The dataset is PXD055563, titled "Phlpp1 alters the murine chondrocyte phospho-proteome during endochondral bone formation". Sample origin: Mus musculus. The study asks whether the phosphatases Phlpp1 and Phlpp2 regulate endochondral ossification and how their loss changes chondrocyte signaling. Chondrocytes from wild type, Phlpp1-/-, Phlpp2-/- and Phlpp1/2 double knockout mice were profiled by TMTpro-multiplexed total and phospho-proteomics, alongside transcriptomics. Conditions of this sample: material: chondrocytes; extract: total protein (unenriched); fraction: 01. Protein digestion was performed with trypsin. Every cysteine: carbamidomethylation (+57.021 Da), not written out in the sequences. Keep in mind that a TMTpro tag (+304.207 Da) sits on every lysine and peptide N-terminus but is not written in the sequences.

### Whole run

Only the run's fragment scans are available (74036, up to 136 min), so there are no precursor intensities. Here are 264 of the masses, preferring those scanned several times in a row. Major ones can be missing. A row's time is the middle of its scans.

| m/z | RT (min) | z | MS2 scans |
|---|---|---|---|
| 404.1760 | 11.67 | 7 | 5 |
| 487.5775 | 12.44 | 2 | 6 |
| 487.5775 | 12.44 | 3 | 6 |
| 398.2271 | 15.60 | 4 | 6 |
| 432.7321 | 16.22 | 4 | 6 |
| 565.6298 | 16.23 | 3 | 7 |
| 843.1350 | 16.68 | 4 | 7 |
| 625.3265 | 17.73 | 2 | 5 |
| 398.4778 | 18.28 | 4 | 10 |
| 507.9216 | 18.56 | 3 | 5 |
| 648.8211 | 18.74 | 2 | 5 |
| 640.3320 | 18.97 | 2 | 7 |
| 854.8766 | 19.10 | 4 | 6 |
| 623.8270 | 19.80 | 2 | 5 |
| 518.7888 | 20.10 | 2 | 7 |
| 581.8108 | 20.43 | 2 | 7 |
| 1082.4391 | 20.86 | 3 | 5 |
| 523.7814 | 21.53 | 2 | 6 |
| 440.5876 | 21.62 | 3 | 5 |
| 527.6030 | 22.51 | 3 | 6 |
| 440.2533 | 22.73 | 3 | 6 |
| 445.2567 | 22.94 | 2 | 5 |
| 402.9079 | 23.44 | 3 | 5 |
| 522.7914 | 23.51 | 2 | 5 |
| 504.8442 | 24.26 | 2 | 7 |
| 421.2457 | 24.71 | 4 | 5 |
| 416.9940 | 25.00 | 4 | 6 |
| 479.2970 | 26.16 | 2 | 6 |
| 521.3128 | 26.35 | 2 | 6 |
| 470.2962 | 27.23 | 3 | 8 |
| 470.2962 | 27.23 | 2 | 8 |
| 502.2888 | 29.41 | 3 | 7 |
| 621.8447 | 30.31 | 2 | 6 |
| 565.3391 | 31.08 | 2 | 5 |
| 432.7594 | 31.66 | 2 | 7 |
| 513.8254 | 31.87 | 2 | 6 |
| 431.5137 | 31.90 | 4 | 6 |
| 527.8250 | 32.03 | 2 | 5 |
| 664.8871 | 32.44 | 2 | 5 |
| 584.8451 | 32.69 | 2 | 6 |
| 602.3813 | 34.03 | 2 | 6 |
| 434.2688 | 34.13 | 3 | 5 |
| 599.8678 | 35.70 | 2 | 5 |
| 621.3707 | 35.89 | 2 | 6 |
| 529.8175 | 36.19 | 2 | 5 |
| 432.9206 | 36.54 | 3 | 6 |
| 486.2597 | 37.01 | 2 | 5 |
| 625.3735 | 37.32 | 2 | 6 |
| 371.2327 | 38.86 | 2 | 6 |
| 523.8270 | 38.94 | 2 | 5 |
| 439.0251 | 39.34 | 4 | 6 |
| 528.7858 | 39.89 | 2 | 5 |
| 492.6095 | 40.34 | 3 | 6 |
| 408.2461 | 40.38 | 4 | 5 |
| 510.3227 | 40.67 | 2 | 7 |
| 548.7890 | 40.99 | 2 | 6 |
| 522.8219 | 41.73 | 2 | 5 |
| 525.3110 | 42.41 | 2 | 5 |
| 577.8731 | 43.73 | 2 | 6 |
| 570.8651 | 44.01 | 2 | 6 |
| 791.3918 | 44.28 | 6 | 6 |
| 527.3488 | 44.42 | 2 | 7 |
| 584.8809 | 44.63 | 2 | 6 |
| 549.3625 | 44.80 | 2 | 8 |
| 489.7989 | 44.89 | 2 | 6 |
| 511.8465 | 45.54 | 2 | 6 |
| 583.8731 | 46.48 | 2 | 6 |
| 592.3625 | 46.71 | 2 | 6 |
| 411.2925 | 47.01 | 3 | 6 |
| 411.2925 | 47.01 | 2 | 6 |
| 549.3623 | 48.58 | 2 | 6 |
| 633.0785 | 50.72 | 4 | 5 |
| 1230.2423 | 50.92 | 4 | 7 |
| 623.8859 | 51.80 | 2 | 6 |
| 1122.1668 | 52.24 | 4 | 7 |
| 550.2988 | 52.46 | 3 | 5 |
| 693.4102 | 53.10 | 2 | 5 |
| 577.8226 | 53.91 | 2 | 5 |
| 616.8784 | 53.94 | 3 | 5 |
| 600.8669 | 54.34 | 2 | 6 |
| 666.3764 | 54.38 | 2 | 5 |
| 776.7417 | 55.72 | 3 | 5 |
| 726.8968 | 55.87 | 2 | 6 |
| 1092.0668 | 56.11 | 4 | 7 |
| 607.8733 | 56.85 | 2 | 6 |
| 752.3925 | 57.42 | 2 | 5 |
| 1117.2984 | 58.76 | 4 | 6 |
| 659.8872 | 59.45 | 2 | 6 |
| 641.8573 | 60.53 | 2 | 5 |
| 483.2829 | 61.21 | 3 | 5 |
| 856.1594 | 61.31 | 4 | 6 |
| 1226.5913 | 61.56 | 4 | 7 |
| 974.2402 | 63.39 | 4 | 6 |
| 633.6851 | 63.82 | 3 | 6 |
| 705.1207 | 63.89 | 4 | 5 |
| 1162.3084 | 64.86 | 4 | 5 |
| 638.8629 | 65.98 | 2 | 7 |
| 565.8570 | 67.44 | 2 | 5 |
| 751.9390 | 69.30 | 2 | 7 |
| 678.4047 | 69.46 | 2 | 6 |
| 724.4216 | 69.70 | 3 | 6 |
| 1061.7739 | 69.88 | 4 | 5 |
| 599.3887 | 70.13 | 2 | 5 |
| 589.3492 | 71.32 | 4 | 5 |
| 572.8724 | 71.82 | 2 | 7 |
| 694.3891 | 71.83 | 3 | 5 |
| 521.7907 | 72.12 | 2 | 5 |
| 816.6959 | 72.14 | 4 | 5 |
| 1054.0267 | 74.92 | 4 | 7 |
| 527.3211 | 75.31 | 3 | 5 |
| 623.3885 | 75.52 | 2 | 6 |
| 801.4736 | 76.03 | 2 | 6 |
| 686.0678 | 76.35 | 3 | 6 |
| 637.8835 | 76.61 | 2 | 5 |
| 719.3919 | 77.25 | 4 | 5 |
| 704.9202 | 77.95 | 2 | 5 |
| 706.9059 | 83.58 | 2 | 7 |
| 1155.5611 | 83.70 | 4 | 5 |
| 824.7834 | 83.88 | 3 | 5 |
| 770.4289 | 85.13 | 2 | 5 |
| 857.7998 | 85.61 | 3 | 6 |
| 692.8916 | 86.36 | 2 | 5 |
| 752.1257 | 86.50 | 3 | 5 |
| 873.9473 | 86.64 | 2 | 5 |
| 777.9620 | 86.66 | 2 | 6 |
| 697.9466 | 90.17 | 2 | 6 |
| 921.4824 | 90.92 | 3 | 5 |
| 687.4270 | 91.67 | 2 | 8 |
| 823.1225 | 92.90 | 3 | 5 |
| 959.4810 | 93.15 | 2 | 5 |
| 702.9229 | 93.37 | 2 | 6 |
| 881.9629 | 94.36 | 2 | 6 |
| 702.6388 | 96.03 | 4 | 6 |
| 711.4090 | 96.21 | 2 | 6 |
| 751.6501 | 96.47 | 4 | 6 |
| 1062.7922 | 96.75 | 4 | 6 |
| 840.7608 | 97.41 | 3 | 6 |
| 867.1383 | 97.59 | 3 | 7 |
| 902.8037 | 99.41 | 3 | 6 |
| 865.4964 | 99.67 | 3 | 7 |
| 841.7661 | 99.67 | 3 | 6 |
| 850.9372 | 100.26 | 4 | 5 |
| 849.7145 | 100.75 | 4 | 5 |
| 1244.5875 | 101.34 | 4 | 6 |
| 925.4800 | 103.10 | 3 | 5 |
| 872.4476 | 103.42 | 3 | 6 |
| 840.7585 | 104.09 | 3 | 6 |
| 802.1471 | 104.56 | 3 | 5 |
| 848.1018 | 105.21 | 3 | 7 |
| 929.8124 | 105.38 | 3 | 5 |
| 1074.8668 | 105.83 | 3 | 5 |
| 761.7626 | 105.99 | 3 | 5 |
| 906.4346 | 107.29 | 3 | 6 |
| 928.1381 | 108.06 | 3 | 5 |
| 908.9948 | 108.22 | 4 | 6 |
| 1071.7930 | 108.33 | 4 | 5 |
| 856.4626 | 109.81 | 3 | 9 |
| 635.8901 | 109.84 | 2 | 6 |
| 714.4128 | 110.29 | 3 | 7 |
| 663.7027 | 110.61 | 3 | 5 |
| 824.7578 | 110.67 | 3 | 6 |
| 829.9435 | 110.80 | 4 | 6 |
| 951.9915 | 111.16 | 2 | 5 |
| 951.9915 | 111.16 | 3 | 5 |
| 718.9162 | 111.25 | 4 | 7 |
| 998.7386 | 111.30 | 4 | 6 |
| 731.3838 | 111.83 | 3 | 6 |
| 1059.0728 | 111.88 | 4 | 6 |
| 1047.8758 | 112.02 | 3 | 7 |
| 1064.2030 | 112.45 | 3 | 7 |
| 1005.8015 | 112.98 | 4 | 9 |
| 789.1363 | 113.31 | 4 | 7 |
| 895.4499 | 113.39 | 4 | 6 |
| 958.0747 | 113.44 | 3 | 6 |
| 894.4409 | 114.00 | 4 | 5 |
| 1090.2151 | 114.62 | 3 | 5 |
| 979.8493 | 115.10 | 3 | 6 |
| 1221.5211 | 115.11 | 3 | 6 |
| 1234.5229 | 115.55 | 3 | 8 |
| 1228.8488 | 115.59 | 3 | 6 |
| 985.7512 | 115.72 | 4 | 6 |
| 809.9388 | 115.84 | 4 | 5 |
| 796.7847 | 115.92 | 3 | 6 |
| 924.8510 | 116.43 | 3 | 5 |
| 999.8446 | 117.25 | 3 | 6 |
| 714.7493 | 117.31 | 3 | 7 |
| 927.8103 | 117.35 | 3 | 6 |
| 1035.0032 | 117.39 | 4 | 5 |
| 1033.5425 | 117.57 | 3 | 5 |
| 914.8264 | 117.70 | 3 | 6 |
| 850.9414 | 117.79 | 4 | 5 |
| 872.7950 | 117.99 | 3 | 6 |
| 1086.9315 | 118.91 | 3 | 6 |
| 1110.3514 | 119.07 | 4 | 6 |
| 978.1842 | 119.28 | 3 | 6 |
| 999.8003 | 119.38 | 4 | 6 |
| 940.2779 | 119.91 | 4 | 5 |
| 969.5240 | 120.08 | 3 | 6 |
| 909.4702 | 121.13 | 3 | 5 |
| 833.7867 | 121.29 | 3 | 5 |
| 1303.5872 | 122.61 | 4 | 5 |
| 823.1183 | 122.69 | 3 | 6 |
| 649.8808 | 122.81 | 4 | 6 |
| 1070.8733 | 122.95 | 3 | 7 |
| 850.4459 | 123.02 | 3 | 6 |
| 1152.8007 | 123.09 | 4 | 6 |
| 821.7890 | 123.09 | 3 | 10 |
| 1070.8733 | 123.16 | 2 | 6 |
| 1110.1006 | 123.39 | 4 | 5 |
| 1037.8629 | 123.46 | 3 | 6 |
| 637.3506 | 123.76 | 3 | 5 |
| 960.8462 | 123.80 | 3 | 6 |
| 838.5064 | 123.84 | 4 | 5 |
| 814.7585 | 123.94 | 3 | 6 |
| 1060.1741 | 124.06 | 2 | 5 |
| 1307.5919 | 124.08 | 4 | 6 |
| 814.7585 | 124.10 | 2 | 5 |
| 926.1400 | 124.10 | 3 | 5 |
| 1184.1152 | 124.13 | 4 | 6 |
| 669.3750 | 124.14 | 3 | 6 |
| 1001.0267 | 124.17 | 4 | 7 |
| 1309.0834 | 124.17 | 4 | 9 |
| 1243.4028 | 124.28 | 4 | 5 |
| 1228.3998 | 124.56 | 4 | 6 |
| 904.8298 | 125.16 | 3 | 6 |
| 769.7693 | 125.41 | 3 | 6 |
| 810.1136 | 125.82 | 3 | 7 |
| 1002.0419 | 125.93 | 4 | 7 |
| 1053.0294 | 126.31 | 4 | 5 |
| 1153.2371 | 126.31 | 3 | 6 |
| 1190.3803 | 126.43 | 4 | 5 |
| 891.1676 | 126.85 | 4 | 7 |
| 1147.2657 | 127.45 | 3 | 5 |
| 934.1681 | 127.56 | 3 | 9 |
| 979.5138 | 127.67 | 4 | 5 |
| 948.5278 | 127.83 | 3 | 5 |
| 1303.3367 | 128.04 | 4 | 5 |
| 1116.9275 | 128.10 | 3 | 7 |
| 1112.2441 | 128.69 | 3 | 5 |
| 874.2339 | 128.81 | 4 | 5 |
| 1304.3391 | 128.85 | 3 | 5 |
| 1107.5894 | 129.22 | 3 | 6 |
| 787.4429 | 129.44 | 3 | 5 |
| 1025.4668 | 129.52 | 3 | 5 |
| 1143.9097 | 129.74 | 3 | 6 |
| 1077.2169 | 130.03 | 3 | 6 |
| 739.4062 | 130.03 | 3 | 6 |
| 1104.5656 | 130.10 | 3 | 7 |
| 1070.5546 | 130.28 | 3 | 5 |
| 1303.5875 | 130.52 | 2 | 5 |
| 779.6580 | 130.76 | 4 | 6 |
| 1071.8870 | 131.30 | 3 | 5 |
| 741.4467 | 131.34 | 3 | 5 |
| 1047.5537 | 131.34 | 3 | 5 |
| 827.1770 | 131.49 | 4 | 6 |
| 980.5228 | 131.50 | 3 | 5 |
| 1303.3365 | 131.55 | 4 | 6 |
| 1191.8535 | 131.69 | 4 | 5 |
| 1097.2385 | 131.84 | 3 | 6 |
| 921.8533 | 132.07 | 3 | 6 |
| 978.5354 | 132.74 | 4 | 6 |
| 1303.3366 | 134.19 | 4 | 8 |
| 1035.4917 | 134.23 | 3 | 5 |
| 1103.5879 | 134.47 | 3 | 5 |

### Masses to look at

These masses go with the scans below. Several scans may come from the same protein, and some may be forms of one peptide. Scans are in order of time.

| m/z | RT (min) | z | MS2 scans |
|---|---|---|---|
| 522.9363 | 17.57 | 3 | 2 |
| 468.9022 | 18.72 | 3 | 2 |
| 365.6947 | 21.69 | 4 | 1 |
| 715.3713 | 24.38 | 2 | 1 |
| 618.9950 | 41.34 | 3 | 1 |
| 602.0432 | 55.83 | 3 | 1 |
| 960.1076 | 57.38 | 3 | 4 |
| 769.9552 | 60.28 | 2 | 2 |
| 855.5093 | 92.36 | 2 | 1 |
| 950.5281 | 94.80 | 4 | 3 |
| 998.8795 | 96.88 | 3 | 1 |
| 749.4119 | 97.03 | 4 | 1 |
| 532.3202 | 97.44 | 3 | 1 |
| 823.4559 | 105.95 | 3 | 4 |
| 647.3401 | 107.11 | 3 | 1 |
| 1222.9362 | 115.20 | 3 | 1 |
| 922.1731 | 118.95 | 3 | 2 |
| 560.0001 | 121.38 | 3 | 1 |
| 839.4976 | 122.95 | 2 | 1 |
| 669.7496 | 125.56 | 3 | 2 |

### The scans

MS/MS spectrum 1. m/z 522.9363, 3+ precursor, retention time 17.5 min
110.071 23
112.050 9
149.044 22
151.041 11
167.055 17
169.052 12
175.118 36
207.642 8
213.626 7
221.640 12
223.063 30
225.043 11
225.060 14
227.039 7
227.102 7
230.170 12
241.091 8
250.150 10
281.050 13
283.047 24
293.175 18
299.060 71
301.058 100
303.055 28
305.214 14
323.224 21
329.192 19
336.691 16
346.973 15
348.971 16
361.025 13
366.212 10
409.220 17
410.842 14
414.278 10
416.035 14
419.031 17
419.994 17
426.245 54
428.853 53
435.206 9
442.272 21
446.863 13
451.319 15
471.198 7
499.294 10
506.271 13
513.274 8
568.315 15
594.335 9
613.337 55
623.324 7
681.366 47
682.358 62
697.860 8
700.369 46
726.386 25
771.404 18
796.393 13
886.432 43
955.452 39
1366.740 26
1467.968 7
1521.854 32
Possible sequences:
- HGNSADSAPPPGR [high]
Ions assigned:
175.118: y1
329.192: y3
426.245: y4
213.626: y4^2
594.335: y6
681.366: y7
796.393: y8
442.272: b1
221.640: b1^2
499.294: b2
250.150: b2^2
613.337: b3
700.369: b4
771.404: b5
886.432: b6
409.220: y4-NH3
506.271: y5-NH3
682.358: b4-H2O
435.206: b6-NH3^2
955.452: b7-H2O
414.278: a1
110.071: imm H
305.214: tag ion

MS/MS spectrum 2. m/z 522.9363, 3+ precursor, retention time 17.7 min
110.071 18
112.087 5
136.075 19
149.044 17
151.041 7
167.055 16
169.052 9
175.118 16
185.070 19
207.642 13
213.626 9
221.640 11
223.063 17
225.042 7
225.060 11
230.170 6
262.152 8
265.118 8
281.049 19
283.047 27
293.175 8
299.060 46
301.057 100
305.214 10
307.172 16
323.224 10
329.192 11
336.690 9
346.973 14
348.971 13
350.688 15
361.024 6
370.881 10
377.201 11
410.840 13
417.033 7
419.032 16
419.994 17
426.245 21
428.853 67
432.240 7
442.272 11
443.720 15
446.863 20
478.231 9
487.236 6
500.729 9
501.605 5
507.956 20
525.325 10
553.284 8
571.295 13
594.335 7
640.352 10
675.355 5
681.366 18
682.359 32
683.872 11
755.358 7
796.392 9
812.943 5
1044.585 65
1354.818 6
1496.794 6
The same precursor as scan 1 and at about the same time. Recurring here: that scan's b1^2, y1, y3, y4, y4^2, y6, y7 and y8.
Possible sequences:
- HGNSADSAPPPGR [high]
Ions assigned:
175.118: y1
329.192: y3
426.245: y4
213.626: y4^2
262.152: y5^2
594.335: y6
681.366: y7
796.392: y8
442.272: b1
221.640: b1^2
307.172: b3^2
350.688: b4^2
443.720: b6^2
487.236: b7^2
682.359: b4-H2O
377.201: b5-H2O^2
478.231: b7-H2O^2
110.071: imm H
112.087: imm R-NH3
305.214: tag ion

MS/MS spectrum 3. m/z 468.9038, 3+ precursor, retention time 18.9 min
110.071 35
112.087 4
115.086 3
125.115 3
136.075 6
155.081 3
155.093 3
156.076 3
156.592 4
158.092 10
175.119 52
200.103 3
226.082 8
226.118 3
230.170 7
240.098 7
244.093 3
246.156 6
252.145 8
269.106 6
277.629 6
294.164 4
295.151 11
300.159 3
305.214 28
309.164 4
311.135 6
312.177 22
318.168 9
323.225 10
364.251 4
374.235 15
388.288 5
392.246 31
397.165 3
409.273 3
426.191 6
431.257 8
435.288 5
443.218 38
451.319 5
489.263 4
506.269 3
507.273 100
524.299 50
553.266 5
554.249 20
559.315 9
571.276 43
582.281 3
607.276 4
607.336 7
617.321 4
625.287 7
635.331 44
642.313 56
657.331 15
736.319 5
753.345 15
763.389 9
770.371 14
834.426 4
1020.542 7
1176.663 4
Possible sequences:
- SDQQAQMHR [high]
Ions assigned:
175.119: y1
312.177: y2
156.592: y2^2
443.218: y3
571.276: y4
642.313: y5
770.371: y6
392.246: b1
507.273: b2
635.331: b3
763.389: b4
834.426: b5
158.092: y1-NH3
294.164: y2-H2O
295.151: y2-NH3
426.191: y3-NH3
553.266: y4-H2O
554.249: y4-NH3
277.629: y4-NH3^2
625.287: y5-NH3
753.345: y6-NH3
489.263: b2-H2O
617.321: b3-H2O
607.276: b8-NH3^2
364.251: a1
607.336: a3
200.103: int. QA
244.093: int. DQ
269.106: int. MH
397.165: int. QMH
110.071: imm H
112.087: imm R-NH3
305.214: tag ion

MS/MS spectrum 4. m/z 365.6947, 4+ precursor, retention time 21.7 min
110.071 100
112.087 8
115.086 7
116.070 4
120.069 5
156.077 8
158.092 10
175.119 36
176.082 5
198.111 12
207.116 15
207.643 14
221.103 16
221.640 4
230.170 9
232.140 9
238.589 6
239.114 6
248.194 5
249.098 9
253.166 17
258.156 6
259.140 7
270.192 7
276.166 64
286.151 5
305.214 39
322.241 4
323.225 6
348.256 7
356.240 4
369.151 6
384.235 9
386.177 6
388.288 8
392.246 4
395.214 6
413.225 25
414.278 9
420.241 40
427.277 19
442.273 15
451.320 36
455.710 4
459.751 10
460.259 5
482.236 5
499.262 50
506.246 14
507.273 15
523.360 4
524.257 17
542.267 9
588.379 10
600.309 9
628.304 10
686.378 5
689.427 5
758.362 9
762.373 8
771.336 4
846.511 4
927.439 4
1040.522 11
Possible sequences:
- DLRNDEHTR [high]
Ions assigned:
175.119: y1
276.166: y2
413.225: y3
207.116: y3^2
542.267: y4
771.336: y6
927.439: y7
1040.522: y8
420.241: b1
689.427: b3
459.751: b5^2
158.092: y1-NH3
258.156: y2-H2O
259.140: y2-NH3
395.214: y3-H2O
198.111: y3-H2O^2
524.257: y4-H2O
455.710: y7-NH3^2
392.246: a1
221.103: int. HT-H2O
239.114: int. HT
270.192: int. LR
384.235: int. LRN
386.177: int. RND
499.262: int. LRND
110.071: imm H
112.087: imm R-NH3
305.214: tag ion

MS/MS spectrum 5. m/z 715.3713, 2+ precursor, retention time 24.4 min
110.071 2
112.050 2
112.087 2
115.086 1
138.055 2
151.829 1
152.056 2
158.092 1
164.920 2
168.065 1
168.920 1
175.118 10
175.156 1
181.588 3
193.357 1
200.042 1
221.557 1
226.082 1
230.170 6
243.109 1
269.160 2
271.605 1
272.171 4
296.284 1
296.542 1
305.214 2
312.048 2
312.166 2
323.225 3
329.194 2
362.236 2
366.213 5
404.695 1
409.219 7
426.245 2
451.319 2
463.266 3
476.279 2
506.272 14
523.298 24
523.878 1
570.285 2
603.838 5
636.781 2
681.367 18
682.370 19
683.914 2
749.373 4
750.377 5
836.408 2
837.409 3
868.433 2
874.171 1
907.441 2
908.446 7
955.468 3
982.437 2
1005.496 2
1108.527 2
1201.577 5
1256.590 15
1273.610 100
Relative to scan 1, the neutral mass is about 137.06 Da lighter. Shared peaks include that scan's y1, y3, y4 and y7. Moved by the same mass: that scan's b2 to 362.236 (b1 here), b3 to 476.279 (b2 here), b6 to 749.373 (b5 here).
Possible sequences:
- GNSADSAPPPGR [high]
Ions assigned:
175.118: y1
329.194: y3
426.245: y4
523.298: y5
681.367: y7
362.236: b1
476.279: b2
749.373: b5
836.408: b6
907.441: b7
158.092: y1-NH3
312.166: y3-NH3
409.219: y4-NH3
506.272: y5-NH3
112.087: imm R-NH3
305.214: tag ion

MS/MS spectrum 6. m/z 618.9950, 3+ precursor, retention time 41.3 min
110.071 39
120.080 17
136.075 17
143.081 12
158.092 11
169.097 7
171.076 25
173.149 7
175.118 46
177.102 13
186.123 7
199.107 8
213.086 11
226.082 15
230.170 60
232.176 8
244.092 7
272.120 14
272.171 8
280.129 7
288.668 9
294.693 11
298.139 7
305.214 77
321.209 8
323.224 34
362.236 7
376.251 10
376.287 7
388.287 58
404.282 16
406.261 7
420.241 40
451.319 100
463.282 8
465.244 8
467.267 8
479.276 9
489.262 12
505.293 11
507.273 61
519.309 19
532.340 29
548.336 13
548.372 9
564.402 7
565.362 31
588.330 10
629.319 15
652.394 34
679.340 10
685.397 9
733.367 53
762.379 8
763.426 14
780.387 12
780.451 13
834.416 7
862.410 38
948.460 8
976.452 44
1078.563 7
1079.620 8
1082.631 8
Possible sequences:
- DSPEENVQSNK [high]
Ions assigned:
451.319: y1
565.362: y2
652.394: y3
780.451: y4
420.241: b1
507.273: b2
733.367: b4
862.410: b5
976.452: b6
548.336: y2-NH3
763.426: y4-NH3
489.262: b2-H2O
479.276: a2
834.416: a5
948.460: a6
305.214: tag ion

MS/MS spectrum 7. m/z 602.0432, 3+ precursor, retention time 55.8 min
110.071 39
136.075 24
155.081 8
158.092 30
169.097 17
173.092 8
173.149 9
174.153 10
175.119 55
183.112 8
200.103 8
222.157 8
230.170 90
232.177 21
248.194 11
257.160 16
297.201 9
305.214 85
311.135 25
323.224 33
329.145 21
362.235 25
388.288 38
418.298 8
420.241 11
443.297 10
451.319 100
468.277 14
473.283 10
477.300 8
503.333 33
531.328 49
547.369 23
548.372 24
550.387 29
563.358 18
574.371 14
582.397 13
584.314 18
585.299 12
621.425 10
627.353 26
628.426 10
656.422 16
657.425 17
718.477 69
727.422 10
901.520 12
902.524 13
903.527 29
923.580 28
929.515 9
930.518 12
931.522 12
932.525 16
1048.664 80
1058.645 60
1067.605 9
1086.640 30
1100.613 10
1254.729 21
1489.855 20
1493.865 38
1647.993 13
Possible sequences:
- KEGYPAVK [high]
Ions assigned:
451.319: y1
550.387: y2
621.425: y3
718.477: y4
1067.605: y7
923.580: b3
1086.640: b4
1254.729: b6
1058.645: a4
136.075: imm Y
305.214: tag ion

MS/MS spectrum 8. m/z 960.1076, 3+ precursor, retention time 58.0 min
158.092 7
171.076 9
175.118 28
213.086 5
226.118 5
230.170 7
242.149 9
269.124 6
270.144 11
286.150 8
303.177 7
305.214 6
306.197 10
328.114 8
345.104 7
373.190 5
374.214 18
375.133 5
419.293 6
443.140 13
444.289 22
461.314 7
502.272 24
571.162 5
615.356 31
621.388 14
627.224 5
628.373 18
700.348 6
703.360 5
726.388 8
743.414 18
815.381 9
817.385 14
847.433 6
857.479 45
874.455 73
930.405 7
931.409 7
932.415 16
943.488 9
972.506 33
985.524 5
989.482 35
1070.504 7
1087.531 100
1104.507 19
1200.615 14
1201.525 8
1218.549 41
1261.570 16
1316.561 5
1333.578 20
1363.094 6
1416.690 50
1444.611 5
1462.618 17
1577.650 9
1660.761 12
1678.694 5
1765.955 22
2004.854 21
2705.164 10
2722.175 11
Possible sequences:
- RPSPDDDLTDEDNDDMQLQAQR [high]
Ions assigned:
175.118: y1
303.177: y2
374.214: y3
502.272: y4
615.356: y5
743.414: y6
874.455: y7
989.482: y8
1104.507: y9
1218.549: y10
1333.578: y11
1462.618: y12
1577.650: y13
1678.694: y14
461.314: b1
857.479: b5
972.506: b6
1087.531: b7
1200.615: b8
1416.690: b10
1660.761: b12
2004.854: b15
158.092: y1-NH3
286.150: y2-NH3
726.388: y6-NH3
1201.525: y10-NH3
1316.561: y11-NH3
1444.611: y12-H2O
628.373: b3-NH3
1070.504: b7-NH3
213.086: int. PD
242.149: int. QL
328.114: int. PDD
345.104: int. DND
373.190: int. MQL
375.133: int. DMQ
443.140: int. PDDD
627.224: int. PSPDDD
305.214: tag ion

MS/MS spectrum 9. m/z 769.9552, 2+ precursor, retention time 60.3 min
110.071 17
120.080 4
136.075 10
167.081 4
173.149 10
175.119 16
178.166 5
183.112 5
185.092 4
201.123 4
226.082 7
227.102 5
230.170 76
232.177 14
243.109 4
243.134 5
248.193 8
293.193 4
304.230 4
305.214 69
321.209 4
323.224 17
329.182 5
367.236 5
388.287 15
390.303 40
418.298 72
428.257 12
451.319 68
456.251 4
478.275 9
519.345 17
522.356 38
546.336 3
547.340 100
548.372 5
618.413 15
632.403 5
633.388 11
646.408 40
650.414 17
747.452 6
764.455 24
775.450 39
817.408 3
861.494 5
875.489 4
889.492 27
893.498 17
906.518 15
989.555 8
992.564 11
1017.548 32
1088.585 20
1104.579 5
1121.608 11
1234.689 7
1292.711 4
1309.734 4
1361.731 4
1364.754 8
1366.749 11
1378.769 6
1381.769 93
Possible sequences:
- LEVENQAK [high]
Ions assigned:
451.319: y1
522.356: y2
650.414: y3
764.455: y4
893.498: y5
992.564: y6
1121.608: y7
418.298: b1
547.340: b2
646.408: b3
775.450: b4
889.492: b5
1017.548: b6
1088.585: b7
632.403: y3-H2O
633.388: y3-NH3
875.489: y5-H2O
1104.579: y7-NH3
390.303: a1
519.345: a2
618.413: a3
747.452: a4
861.494: a5
989.555: a6
243.109: int. NQ
305.214: tag ion

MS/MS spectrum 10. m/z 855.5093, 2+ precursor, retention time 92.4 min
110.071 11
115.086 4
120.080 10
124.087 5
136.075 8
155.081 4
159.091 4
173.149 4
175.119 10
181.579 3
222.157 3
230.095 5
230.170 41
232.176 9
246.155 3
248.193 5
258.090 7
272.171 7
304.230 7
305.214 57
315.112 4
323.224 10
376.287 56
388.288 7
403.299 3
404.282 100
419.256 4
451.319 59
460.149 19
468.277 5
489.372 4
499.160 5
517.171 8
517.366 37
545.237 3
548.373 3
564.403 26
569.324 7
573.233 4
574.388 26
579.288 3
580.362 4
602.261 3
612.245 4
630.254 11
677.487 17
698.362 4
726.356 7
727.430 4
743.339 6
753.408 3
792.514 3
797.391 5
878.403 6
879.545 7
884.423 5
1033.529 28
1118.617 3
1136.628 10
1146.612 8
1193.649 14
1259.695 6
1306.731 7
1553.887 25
Possible sequences:
- VLGPCSDILK [high]
Ions assigned:
451.319: y1
564.403: y2
677.487: y3
792.514: y4
879.545: y5
1136.628: y7
1193.649: y8
1306.731: y9
404.282: b1
517.366: b2
574.388: b3
1033.529: b7
1146.612: b8
1259.695: b9
1118.617: y7-H2O
376.287: a1
489.372: a2
155.081: int. GP
230.095: int. PC-CO
258.090: int. PC
315.112: int. GPC
460.149: int. PCSD
573.233: int. PCSDI
305.214: tag ion

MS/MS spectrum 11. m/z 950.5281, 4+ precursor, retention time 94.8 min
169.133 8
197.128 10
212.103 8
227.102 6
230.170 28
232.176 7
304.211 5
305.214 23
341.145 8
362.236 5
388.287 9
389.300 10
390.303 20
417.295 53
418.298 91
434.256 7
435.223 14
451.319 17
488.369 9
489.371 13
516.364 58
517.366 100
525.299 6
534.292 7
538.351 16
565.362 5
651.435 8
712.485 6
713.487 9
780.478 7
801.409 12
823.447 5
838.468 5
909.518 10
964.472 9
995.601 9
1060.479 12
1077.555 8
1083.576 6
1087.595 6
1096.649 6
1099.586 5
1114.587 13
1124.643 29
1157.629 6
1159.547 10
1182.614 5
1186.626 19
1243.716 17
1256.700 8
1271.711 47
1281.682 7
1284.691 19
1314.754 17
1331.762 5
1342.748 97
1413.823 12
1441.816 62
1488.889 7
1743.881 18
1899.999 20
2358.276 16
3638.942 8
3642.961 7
Possible sequences:
- EKEEFAVPENSSVQQFKEEISK [high]
Ions assigned:
451.319: y1
538.351: y2
651.435: y3
780.478: y4
909.518: y5
1488.889: y7
2358.276: y15
434.256: b1
995.601: b3
1124.643: b4
1271.711: b5
1342.748: b6
1441.816: b7
1096.649: a4
1243.716: a5
1314.754: a6
1413.823: a7
341.145: int. PEN
838.468: int. KEEF
305.214: tag ion
Probable co-eluting peptide: GYFEYIEENK/2 at m/z 950.50, with b2 525.299, y2 565.362, b4 801.409, y4 823.447, b5 964.472, b6 1077.555

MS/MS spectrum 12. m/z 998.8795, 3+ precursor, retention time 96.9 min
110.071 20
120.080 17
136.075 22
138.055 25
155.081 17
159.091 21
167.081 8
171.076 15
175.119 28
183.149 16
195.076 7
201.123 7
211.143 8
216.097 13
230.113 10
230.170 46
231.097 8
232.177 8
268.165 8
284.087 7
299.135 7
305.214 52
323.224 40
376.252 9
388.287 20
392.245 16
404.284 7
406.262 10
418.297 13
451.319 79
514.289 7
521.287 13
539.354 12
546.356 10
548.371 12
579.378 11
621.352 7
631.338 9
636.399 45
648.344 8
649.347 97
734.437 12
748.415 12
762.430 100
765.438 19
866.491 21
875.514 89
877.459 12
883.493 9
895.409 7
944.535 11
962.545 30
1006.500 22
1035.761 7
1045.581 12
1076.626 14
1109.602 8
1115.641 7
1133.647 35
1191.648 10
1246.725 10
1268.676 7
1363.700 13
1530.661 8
Possible sequences:
- SEQLLSTQGDASQVIGPLTEGQK [high]
Ions assigned:
451.319: y1
579.378: y2
636.399: y3
765.438: y4
866.491: y5
1076.626: y7
1133.647: y8
1246.725: y9
392.245: b1
521.287: b2
649.347: b3
762.430: b4
875.514: b5
962.545: b6
1191.648: b8
1363.700: b10
748.415: y4-NH3
1115.641: y8-H2O
631.338: b3-H2O
944.535: b6-H2O
1045.581: b7-H2O
621.352: a3
734.437: a4
155.081: int. GP
183.149: int. PL-CO
201.123: int. LS
211.143: int. PL
216.097: int. SQ
230.113: int. TQ
231.097: int. TE
268.165: int. IGP
305.214: tag ion

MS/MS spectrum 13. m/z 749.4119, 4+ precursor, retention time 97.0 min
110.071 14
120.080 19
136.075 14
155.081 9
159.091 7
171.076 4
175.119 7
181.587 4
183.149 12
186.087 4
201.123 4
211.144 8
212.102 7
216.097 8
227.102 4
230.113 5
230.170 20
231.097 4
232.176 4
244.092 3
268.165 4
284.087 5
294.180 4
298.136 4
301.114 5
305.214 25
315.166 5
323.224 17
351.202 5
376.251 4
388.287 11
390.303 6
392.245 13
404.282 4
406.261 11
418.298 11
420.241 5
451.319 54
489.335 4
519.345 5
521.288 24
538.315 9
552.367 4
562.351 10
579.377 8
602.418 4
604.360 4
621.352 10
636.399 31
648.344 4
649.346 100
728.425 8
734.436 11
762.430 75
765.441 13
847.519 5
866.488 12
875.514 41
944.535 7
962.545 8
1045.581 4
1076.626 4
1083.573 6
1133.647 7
The same neutral mass as scan 12, in a different charge state and at about the same time. Recurring here: scan 12's b6, y1, y2, y3, y4, y5, y7 and y8.
Possible sequences:
- SEQLLSTQGDASQVIGPLTEGQK [high]
Ions assigned:
451.319: y1
579.377: y2
636.399: y3
765.441: y4
866.488: y5
1076.626: y7
1133.647: y8
392.245: b1
521.288: b2
649.346: b3
762.430: b4
875.514: b5
962.545: b6
562.351: y2-NH3
728.425: y11-H2O^2
944.535: b6-H2O
1045.581: b7-H2O
621.352: a3
734.436: a4
847.519: a5
155.081: int. GP
183.149: int. PL-CO
186.087: int. QG
201.123: int. LS
211.144: int. PL
212.102: int. TQ-H2O
216.097: int. SQ
230.113: int. TQ
231.097: int. TE
244.092: int. GDA
268.165: int. IGP
301.114: int. QGD
315.166: int. SQV
305.214: tag ion

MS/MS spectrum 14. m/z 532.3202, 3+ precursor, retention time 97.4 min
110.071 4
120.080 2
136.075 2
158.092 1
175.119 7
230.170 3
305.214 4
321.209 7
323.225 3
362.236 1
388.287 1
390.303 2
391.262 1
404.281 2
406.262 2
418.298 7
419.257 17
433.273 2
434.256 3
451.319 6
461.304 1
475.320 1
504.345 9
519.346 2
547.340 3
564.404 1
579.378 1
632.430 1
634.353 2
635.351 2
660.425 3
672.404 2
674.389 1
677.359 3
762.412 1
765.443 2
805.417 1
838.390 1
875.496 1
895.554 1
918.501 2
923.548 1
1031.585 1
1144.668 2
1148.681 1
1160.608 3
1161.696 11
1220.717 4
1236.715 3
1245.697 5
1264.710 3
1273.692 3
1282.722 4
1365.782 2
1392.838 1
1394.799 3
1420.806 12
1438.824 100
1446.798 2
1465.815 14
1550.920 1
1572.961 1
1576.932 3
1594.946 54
Possible sequences: none found

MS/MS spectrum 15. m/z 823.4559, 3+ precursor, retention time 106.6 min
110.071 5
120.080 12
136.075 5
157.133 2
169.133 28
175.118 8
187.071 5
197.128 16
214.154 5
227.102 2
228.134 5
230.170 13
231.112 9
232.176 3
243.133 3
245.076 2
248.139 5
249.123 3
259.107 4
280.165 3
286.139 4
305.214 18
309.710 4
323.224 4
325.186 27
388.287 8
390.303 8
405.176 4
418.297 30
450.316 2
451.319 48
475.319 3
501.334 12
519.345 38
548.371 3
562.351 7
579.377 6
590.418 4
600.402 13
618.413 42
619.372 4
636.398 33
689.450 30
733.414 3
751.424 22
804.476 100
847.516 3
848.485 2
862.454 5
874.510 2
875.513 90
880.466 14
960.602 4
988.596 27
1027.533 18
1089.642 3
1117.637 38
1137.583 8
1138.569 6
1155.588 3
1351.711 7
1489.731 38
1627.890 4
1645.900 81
Possible sequences:
- LTVADALEPVQFEDGQK [high]
Ions assigned:
451.319: y1
579.377: y2
636.398: y3
751.424: y4
880.466: y5
1027.533: y6
1155.588: y7
1351.711: y9
418.297: b1
519.345: b2
618.413: b3
689.450: b4
804.476: b5
875.513: b6
988.596: b7
1117.637: b8
562.351: y2-NH3
619.372: y3-NH3
733.414: y4-H2O
862.454: y5-H2O
1137.583: y7-H2O
1138.569: y7-NH3
501.334: b2-H2O
600.402: b3-H2O
390.303: a1
590.418: a3
847.516: a6
960.602: a7
1089.642: a8
169.133: int. PV-CO
187.071: int. AD
197.128: int. PV
227.102: int. EP
228.134: int. VQ
243.133: int. LE
245.076: int. ED
286.139: int. VAD
325.186: int. PVQ
405.176: int. QFE
120.080: imm F
305.214: tag ion

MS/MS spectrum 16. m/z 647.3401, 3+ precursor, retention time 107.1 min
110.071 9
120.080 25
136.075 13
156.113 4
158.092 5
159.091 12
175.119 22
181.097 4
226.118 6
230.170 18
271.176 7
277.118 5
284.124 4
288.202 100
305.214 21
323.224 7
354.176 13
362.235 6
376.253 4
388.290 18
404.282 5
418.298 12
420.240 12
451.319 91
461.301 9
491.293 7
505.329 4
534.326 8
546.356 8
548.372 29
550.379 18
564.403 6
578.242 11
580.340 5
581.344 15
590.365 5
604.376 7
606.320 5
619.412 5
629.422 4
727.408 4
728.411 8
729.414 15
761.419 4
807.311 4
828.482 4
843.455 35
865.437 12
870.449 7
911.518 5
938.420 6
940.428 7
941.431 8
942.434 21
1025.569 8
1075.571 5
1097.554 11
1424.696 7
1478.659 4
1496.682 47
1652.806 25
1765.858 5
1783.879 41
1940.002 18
Possible sequences:
- WILENDPTELDLR, carrying a sodium ion in place of a proton (+21.982 Da) at an undetermined site [fairly high]
Ions assigned:
175.119: y1
288.202: y2
843.455: y7
491.293: b1
604.376: b2
1097.554: b6
1424.696: b9
1652.806: b11
158.092: y1-NH3
271.176: y2-NH3
1940.002: precursor
159.091: imm W
305.214: tag ion

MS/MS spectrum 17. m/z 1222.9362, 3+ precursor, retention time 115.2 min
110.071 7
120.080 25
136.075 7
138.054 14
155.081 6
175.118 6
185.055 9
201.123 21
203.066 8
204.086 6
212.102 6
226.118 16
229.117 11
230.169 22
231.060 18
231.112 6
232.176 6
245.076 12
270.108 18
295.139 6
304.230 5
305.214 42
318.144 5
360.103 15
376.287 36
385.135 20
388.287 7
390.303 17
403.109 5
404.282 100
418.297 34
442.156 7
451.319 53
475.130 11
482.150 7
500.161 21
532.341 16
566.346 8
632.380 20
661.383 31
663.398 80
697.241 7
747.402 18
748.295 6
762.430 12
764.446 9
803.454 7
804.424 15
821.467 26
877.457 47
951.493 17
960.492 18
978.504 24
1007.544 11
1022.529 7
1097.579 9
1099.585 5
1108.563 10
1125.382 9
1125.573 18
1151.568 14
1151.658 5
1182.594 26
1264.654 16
Possible sequences:
- VPMN(deam)GFAELYGSNGPQSFTVEQWGTPDK picked at isotope +1 [fairly high]
Ions assigned:
451.319: y1
566.346: y2
663.398: y3
764.446: y4
821.467: y5
1007.544: y6
404.282: b1
632.380: b3
747.402: b4
804.424: b5
951.493: b6
1022.529: b7
1151.568: b8
1264.654: b9
803.454: y5-H2O
376.287: a1
155.081: int. GP
201.123: int. TV
226.118: int. PQ
229.117: int. VE
120.080: imm F
136.075: imm Y
305.214: tag ion

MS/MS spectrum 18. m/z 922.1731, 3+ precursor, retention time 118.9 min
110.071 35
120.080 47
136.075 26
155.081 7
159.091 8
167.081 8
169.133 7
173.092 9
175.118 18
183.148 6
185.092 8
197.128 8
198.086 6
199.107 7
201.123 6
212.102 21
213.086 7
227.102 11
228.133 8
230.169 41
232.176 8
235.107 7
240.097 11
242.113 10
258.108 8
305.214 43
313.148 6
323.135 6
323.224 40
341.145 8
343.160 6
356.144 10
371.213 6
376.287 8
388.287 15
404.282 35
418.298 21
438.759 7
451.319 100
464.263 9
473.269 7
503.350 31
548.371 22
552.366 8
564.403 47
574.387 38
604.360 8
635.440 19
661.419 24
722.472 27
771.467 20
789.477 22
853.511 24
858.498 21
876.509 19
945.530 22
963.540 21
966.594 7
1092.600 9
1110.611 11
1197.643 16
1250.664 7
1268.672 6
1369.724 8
Possible sequences:
- VVASQSSFSATAEQTIMSALK [high]
Ions assigned:
451.319: y1
564.403: y2
635.440: y3
722.472: y4
853.511: y5
966.594: y6
404.282: b1
503.350: b2
574.387: b3
661.419: b4
789.477: b5
876.509: b6
963.540: b7
1110.611: b8
1197.643: b9
1268.672: b10
1369.724: b11
771.467: b5-H2O
858.498: b6-H2O
945.530: b7-H2O
1092.600: b8-H2O
1250.664: b10-H2O
376.287: a1
155.081: int. AT-H2O
173.092: int. AT
235.107: int. SF
240.097: int. EQ-H2O
258.108: int. EQ
120.080: imm F
305.214: tag ion

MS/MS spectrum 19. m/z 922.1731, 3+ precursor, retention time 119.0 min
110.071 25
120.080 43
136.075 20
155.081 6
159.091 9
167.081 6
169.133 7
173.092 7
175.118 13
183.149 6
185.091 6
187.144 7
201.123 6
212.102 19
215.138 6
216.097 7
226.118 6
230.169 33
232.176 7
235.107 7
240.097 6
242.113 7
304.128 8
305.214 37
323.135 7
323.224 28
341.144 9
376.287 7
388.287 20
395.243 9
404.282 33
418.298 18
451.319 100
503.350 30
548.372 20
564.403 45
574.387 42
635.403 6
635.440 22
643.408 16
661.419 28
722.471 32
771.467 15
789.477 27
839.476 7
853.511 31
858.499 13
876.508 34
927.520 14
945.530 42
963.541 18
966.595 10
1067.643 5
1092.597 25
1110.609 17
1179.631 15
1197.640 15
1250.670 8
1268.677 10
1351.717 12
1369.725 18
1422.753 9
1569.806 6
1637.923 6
Same precursor as scan 18 and at about the same time. Recurring here: that scan's b10, b11, y1, y2, y3, y4, y5 and y6.
Possible sequences:
- VVASQSSFSATAEQTIMSALK [high]
Ions assigned:
451.319: y1
564.403: y2
635.440: y3
722.471: y4
853.511: y5
966.595: y6
1067.643: y7
404.282: b1
503.350: b2
574.387: b3
661.419: b4
789.477: b5
876.508: b6
963.541: b7
1110.609: b8
1197.640: b9
1268.677: b10
1369.725: b11
1569.806: b13
643.408: b4-H2O
771.467: b5-H2O
858.499: b6-H2O
945.530: b7-H2O
1092.597: b8-H2O
1179.631: b9-H2O
1250.670: b10-H2O
1351.717: b11-H2O
1422.753: b12-H2O
376.287: a1
155.081: int. AT-H2O
173.092: int. AT
187.144: int. TI-CO
215.138: int. TI
216.097: int. SQ
235.107: int. SF
120.080: imm F
305.214: tag ion

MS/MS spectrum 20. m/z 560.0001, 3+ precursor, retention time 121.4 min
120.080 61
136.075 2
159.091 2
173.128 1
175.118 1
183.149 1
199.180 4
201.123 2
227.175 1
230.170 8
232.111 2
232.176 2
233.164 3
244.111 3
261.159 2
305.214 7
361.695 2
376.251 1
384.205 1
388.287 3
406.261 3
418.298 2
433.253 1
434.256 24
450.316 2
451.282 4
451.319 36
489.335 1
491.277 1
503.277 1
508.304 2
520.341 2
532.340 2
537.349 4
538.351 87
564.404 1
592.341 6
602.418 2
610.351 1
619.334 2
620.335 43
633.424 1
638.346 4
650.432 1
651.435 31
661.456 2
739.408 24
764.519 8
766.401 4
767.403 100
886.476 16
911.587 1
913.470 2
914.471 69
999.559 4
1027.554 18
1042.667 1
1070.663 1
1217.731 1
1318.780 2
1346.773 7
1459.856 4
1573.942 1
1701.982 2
Possible sequences:
- EWFFLISK [low]
- EWFFLLSK [low]
I/L variants: identical fragment masses.
Ions assigned (first sequence):
451.319: y1
538.351: y2
651.435: y3
764.519: y4
911.587: y5
434.256: b1
620.335: b2
767.403: b3
914.471: b4
1027.554: b5
520.341: y2-H2O
633.424: y3-H2O
406.261: a1
592.341: a2
739.408: a3
886.476: a4
999.559: a5
173.128: int. IS-CO
199.180: int. LI-CO
201.123: int. IS
227.175: int. LI
233.164: int. FL-CO
261.159: int. FL
120.080: imm F
159.091: imm W
305.214: tag ion

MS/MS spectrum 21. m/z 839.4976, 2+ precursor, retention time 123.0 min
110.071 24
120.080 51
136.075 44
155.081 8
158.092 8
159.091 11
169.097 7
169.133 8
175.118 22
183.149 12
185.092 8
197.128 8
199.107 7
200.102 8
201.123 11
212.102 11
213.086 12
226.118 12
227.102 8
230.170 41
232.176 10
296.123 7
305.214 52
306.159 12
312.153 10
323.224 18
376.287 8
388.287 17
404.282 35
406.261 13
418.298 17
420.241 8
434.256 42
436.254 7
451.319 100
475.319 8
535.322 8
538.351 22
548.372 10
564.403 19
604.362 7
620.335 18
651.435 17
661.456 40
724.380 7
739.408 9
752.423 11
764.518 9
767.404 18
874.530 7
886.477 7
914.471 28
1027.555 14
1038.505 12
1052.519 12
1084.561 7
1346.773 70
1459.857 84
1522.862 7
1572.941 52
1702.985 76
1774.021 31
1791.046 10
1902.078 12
Possible sequences:
- EWFFLISK [low]
- EWFFLLSK [low]
I/L variants: identical fragment masses.
Ions assigned (first sequence):
451.319: y1
538.351: y2
651.435: y3
764.518: y4
434.256: b1
620.335: b2
767.404: b3
914.471: b4
1027.555: b5
406.261: a1
739.408: a3
886.477: a4
120.080: imm F
159.091: imm W
305.214: tag ion

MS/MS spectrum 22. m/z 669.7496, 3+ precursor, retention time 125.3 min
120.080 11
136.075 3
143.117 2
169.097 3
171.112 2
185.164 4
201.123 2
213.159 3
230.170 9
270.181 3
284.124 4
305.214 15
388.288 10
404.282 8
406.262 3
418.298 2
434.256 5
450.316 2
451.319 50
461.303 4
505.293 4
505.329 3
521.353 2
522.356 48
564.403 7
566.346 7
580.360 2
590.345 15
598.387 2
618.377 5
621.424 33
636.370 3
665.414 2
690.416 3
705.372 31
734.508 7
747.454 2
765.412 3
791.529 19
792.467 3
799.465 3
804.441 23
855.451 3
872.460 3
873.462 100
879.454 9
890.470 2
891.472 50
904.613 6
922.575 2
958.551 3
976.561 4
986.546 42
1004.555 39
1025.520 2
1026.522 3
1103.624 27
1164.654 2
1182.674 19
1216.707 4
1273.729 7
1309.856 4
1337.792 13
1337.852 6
Possible sequences:
- VGEDVSLVLGIVAK [high]
Ions assigned:
451.319: y1
522.356: y2
621.424: y3
734.508: y4
791.529: y5
904.613: y6
404.282: b1
461.303: b2
590.345: b3
705.372: b4
804.441: b5
891.472: b6
1004.555: b7
1103.624: b8
1216.707: b9
1273.729: b10
505.329: y2-NH3
873.462: b6-H2O
986.546: b7-H2O
976.561: a7
143.117: int. LG-CO
171.112: int. LG
185.164: int. LV-CO
201.123: int. SL
213.159: int. LV
270.181: int. VLG
305.214: tag ion

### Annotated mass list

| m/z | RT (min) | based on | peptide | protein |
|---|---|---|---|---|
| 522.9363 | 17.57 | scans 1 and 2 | HGNSADSAPPPGR | Nlrx1 |
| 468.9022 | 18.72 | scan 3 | SDQQAQMHR | Tnrc6a |
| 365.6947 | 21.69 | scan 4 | DLRNDEHTR | Rhoa |
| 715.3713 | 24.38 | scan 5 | GNSADSAPPPGR | Nlrx1 |
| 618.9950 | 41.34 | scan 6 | DSPEENVQSNK | Tnrc6a |
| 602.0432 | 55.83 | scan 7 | KEGYPAVK | Pdk3 |
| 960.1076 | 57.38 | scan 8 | RPSPDDDLTDEDNDDMQLQAQR | Nedd4 |
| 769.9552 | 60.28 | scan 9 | LEVENQAK | Cog5 |
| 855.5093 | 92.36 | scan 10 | VLGPCSDILK | Prkar1a |
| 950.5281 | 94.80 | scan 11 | EKEEFAVPENSSVQQFKEEISK | Ubqln1 |
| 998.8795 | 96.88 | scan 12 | SEQLLSTQGDASQVIGPLTEGQK | Cog5 |
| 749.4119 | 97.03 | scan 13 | SEQLLSTQGDASQVIGPLTEGQK | Cog5 |
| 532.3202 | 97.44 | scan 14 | no label | - |
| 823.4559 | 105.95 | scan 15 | LTVADALEPVQFEDGQK | Prkar1a |
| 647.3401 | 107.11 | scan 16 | WILENDPTELDLR, carrying a sodium ion in place of a proton (+21.982 Da) at an undetermined site | Nedd4 |
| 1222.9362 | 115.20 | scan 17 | VPMN(deam)GFAELYGSNGPQSFTVEQWGTPDK picked at isotope +1 | Nedd4 |
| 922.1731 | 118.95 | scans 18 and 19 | VVASQSSFSATAEQTIMSALK | Cog5 |
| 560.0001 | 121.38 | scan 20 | EWFFLISK (I or L uncertain) | Nedd4 (or a close relative) |
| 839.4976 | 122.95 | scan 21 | EWFFLISK (I or L uncertain) | Nedd4 (or a close relative) |
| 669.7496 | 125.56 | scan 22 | VGEDVSLVLGIVAK | Nlrx1 |

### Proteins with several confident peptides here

- Scans 1, 2, 5 and 22: 3 peptides of NLR family member X1 (Nlrx1, Q3TL44). These scans cover residues 53-65 and 529-542 of its 975 residues.
- Scans 3 and 6: 2 peptides of Trinucleotide repeat-containing gene 6A protein (Tnrc6a, Q3UHK8). These scans cover residues 1018-1026 and 1201-1211 of its 1896 residues.
- Scans 8, 16, 17, 20 and 21: 4 peptides of E3 ubiquitin-protein ligase NEDD4 (Nedd4, P46935). These scans cover residues 279-300, 578-585, 674-686 and 820-847 of its 887 residues. 1 of the peptides could also come from a close relative.
- Scans 9, 12, 13, 18 and 19: 3 peptides of Conserved oligomeric Golgi complex subunit 5 (Cog5, Q8C0L8). These scans cover residues 206-213, 522-544 and 563-583 of its 829 residues.
- Scans 10 and 15: 2 peptides of cAMP-dependent protein kinase type I-alpha regulatory subunit (Prkar1a, Q9DBC7). These scans cover residues 265-281 and 358-367 of its 381 residues.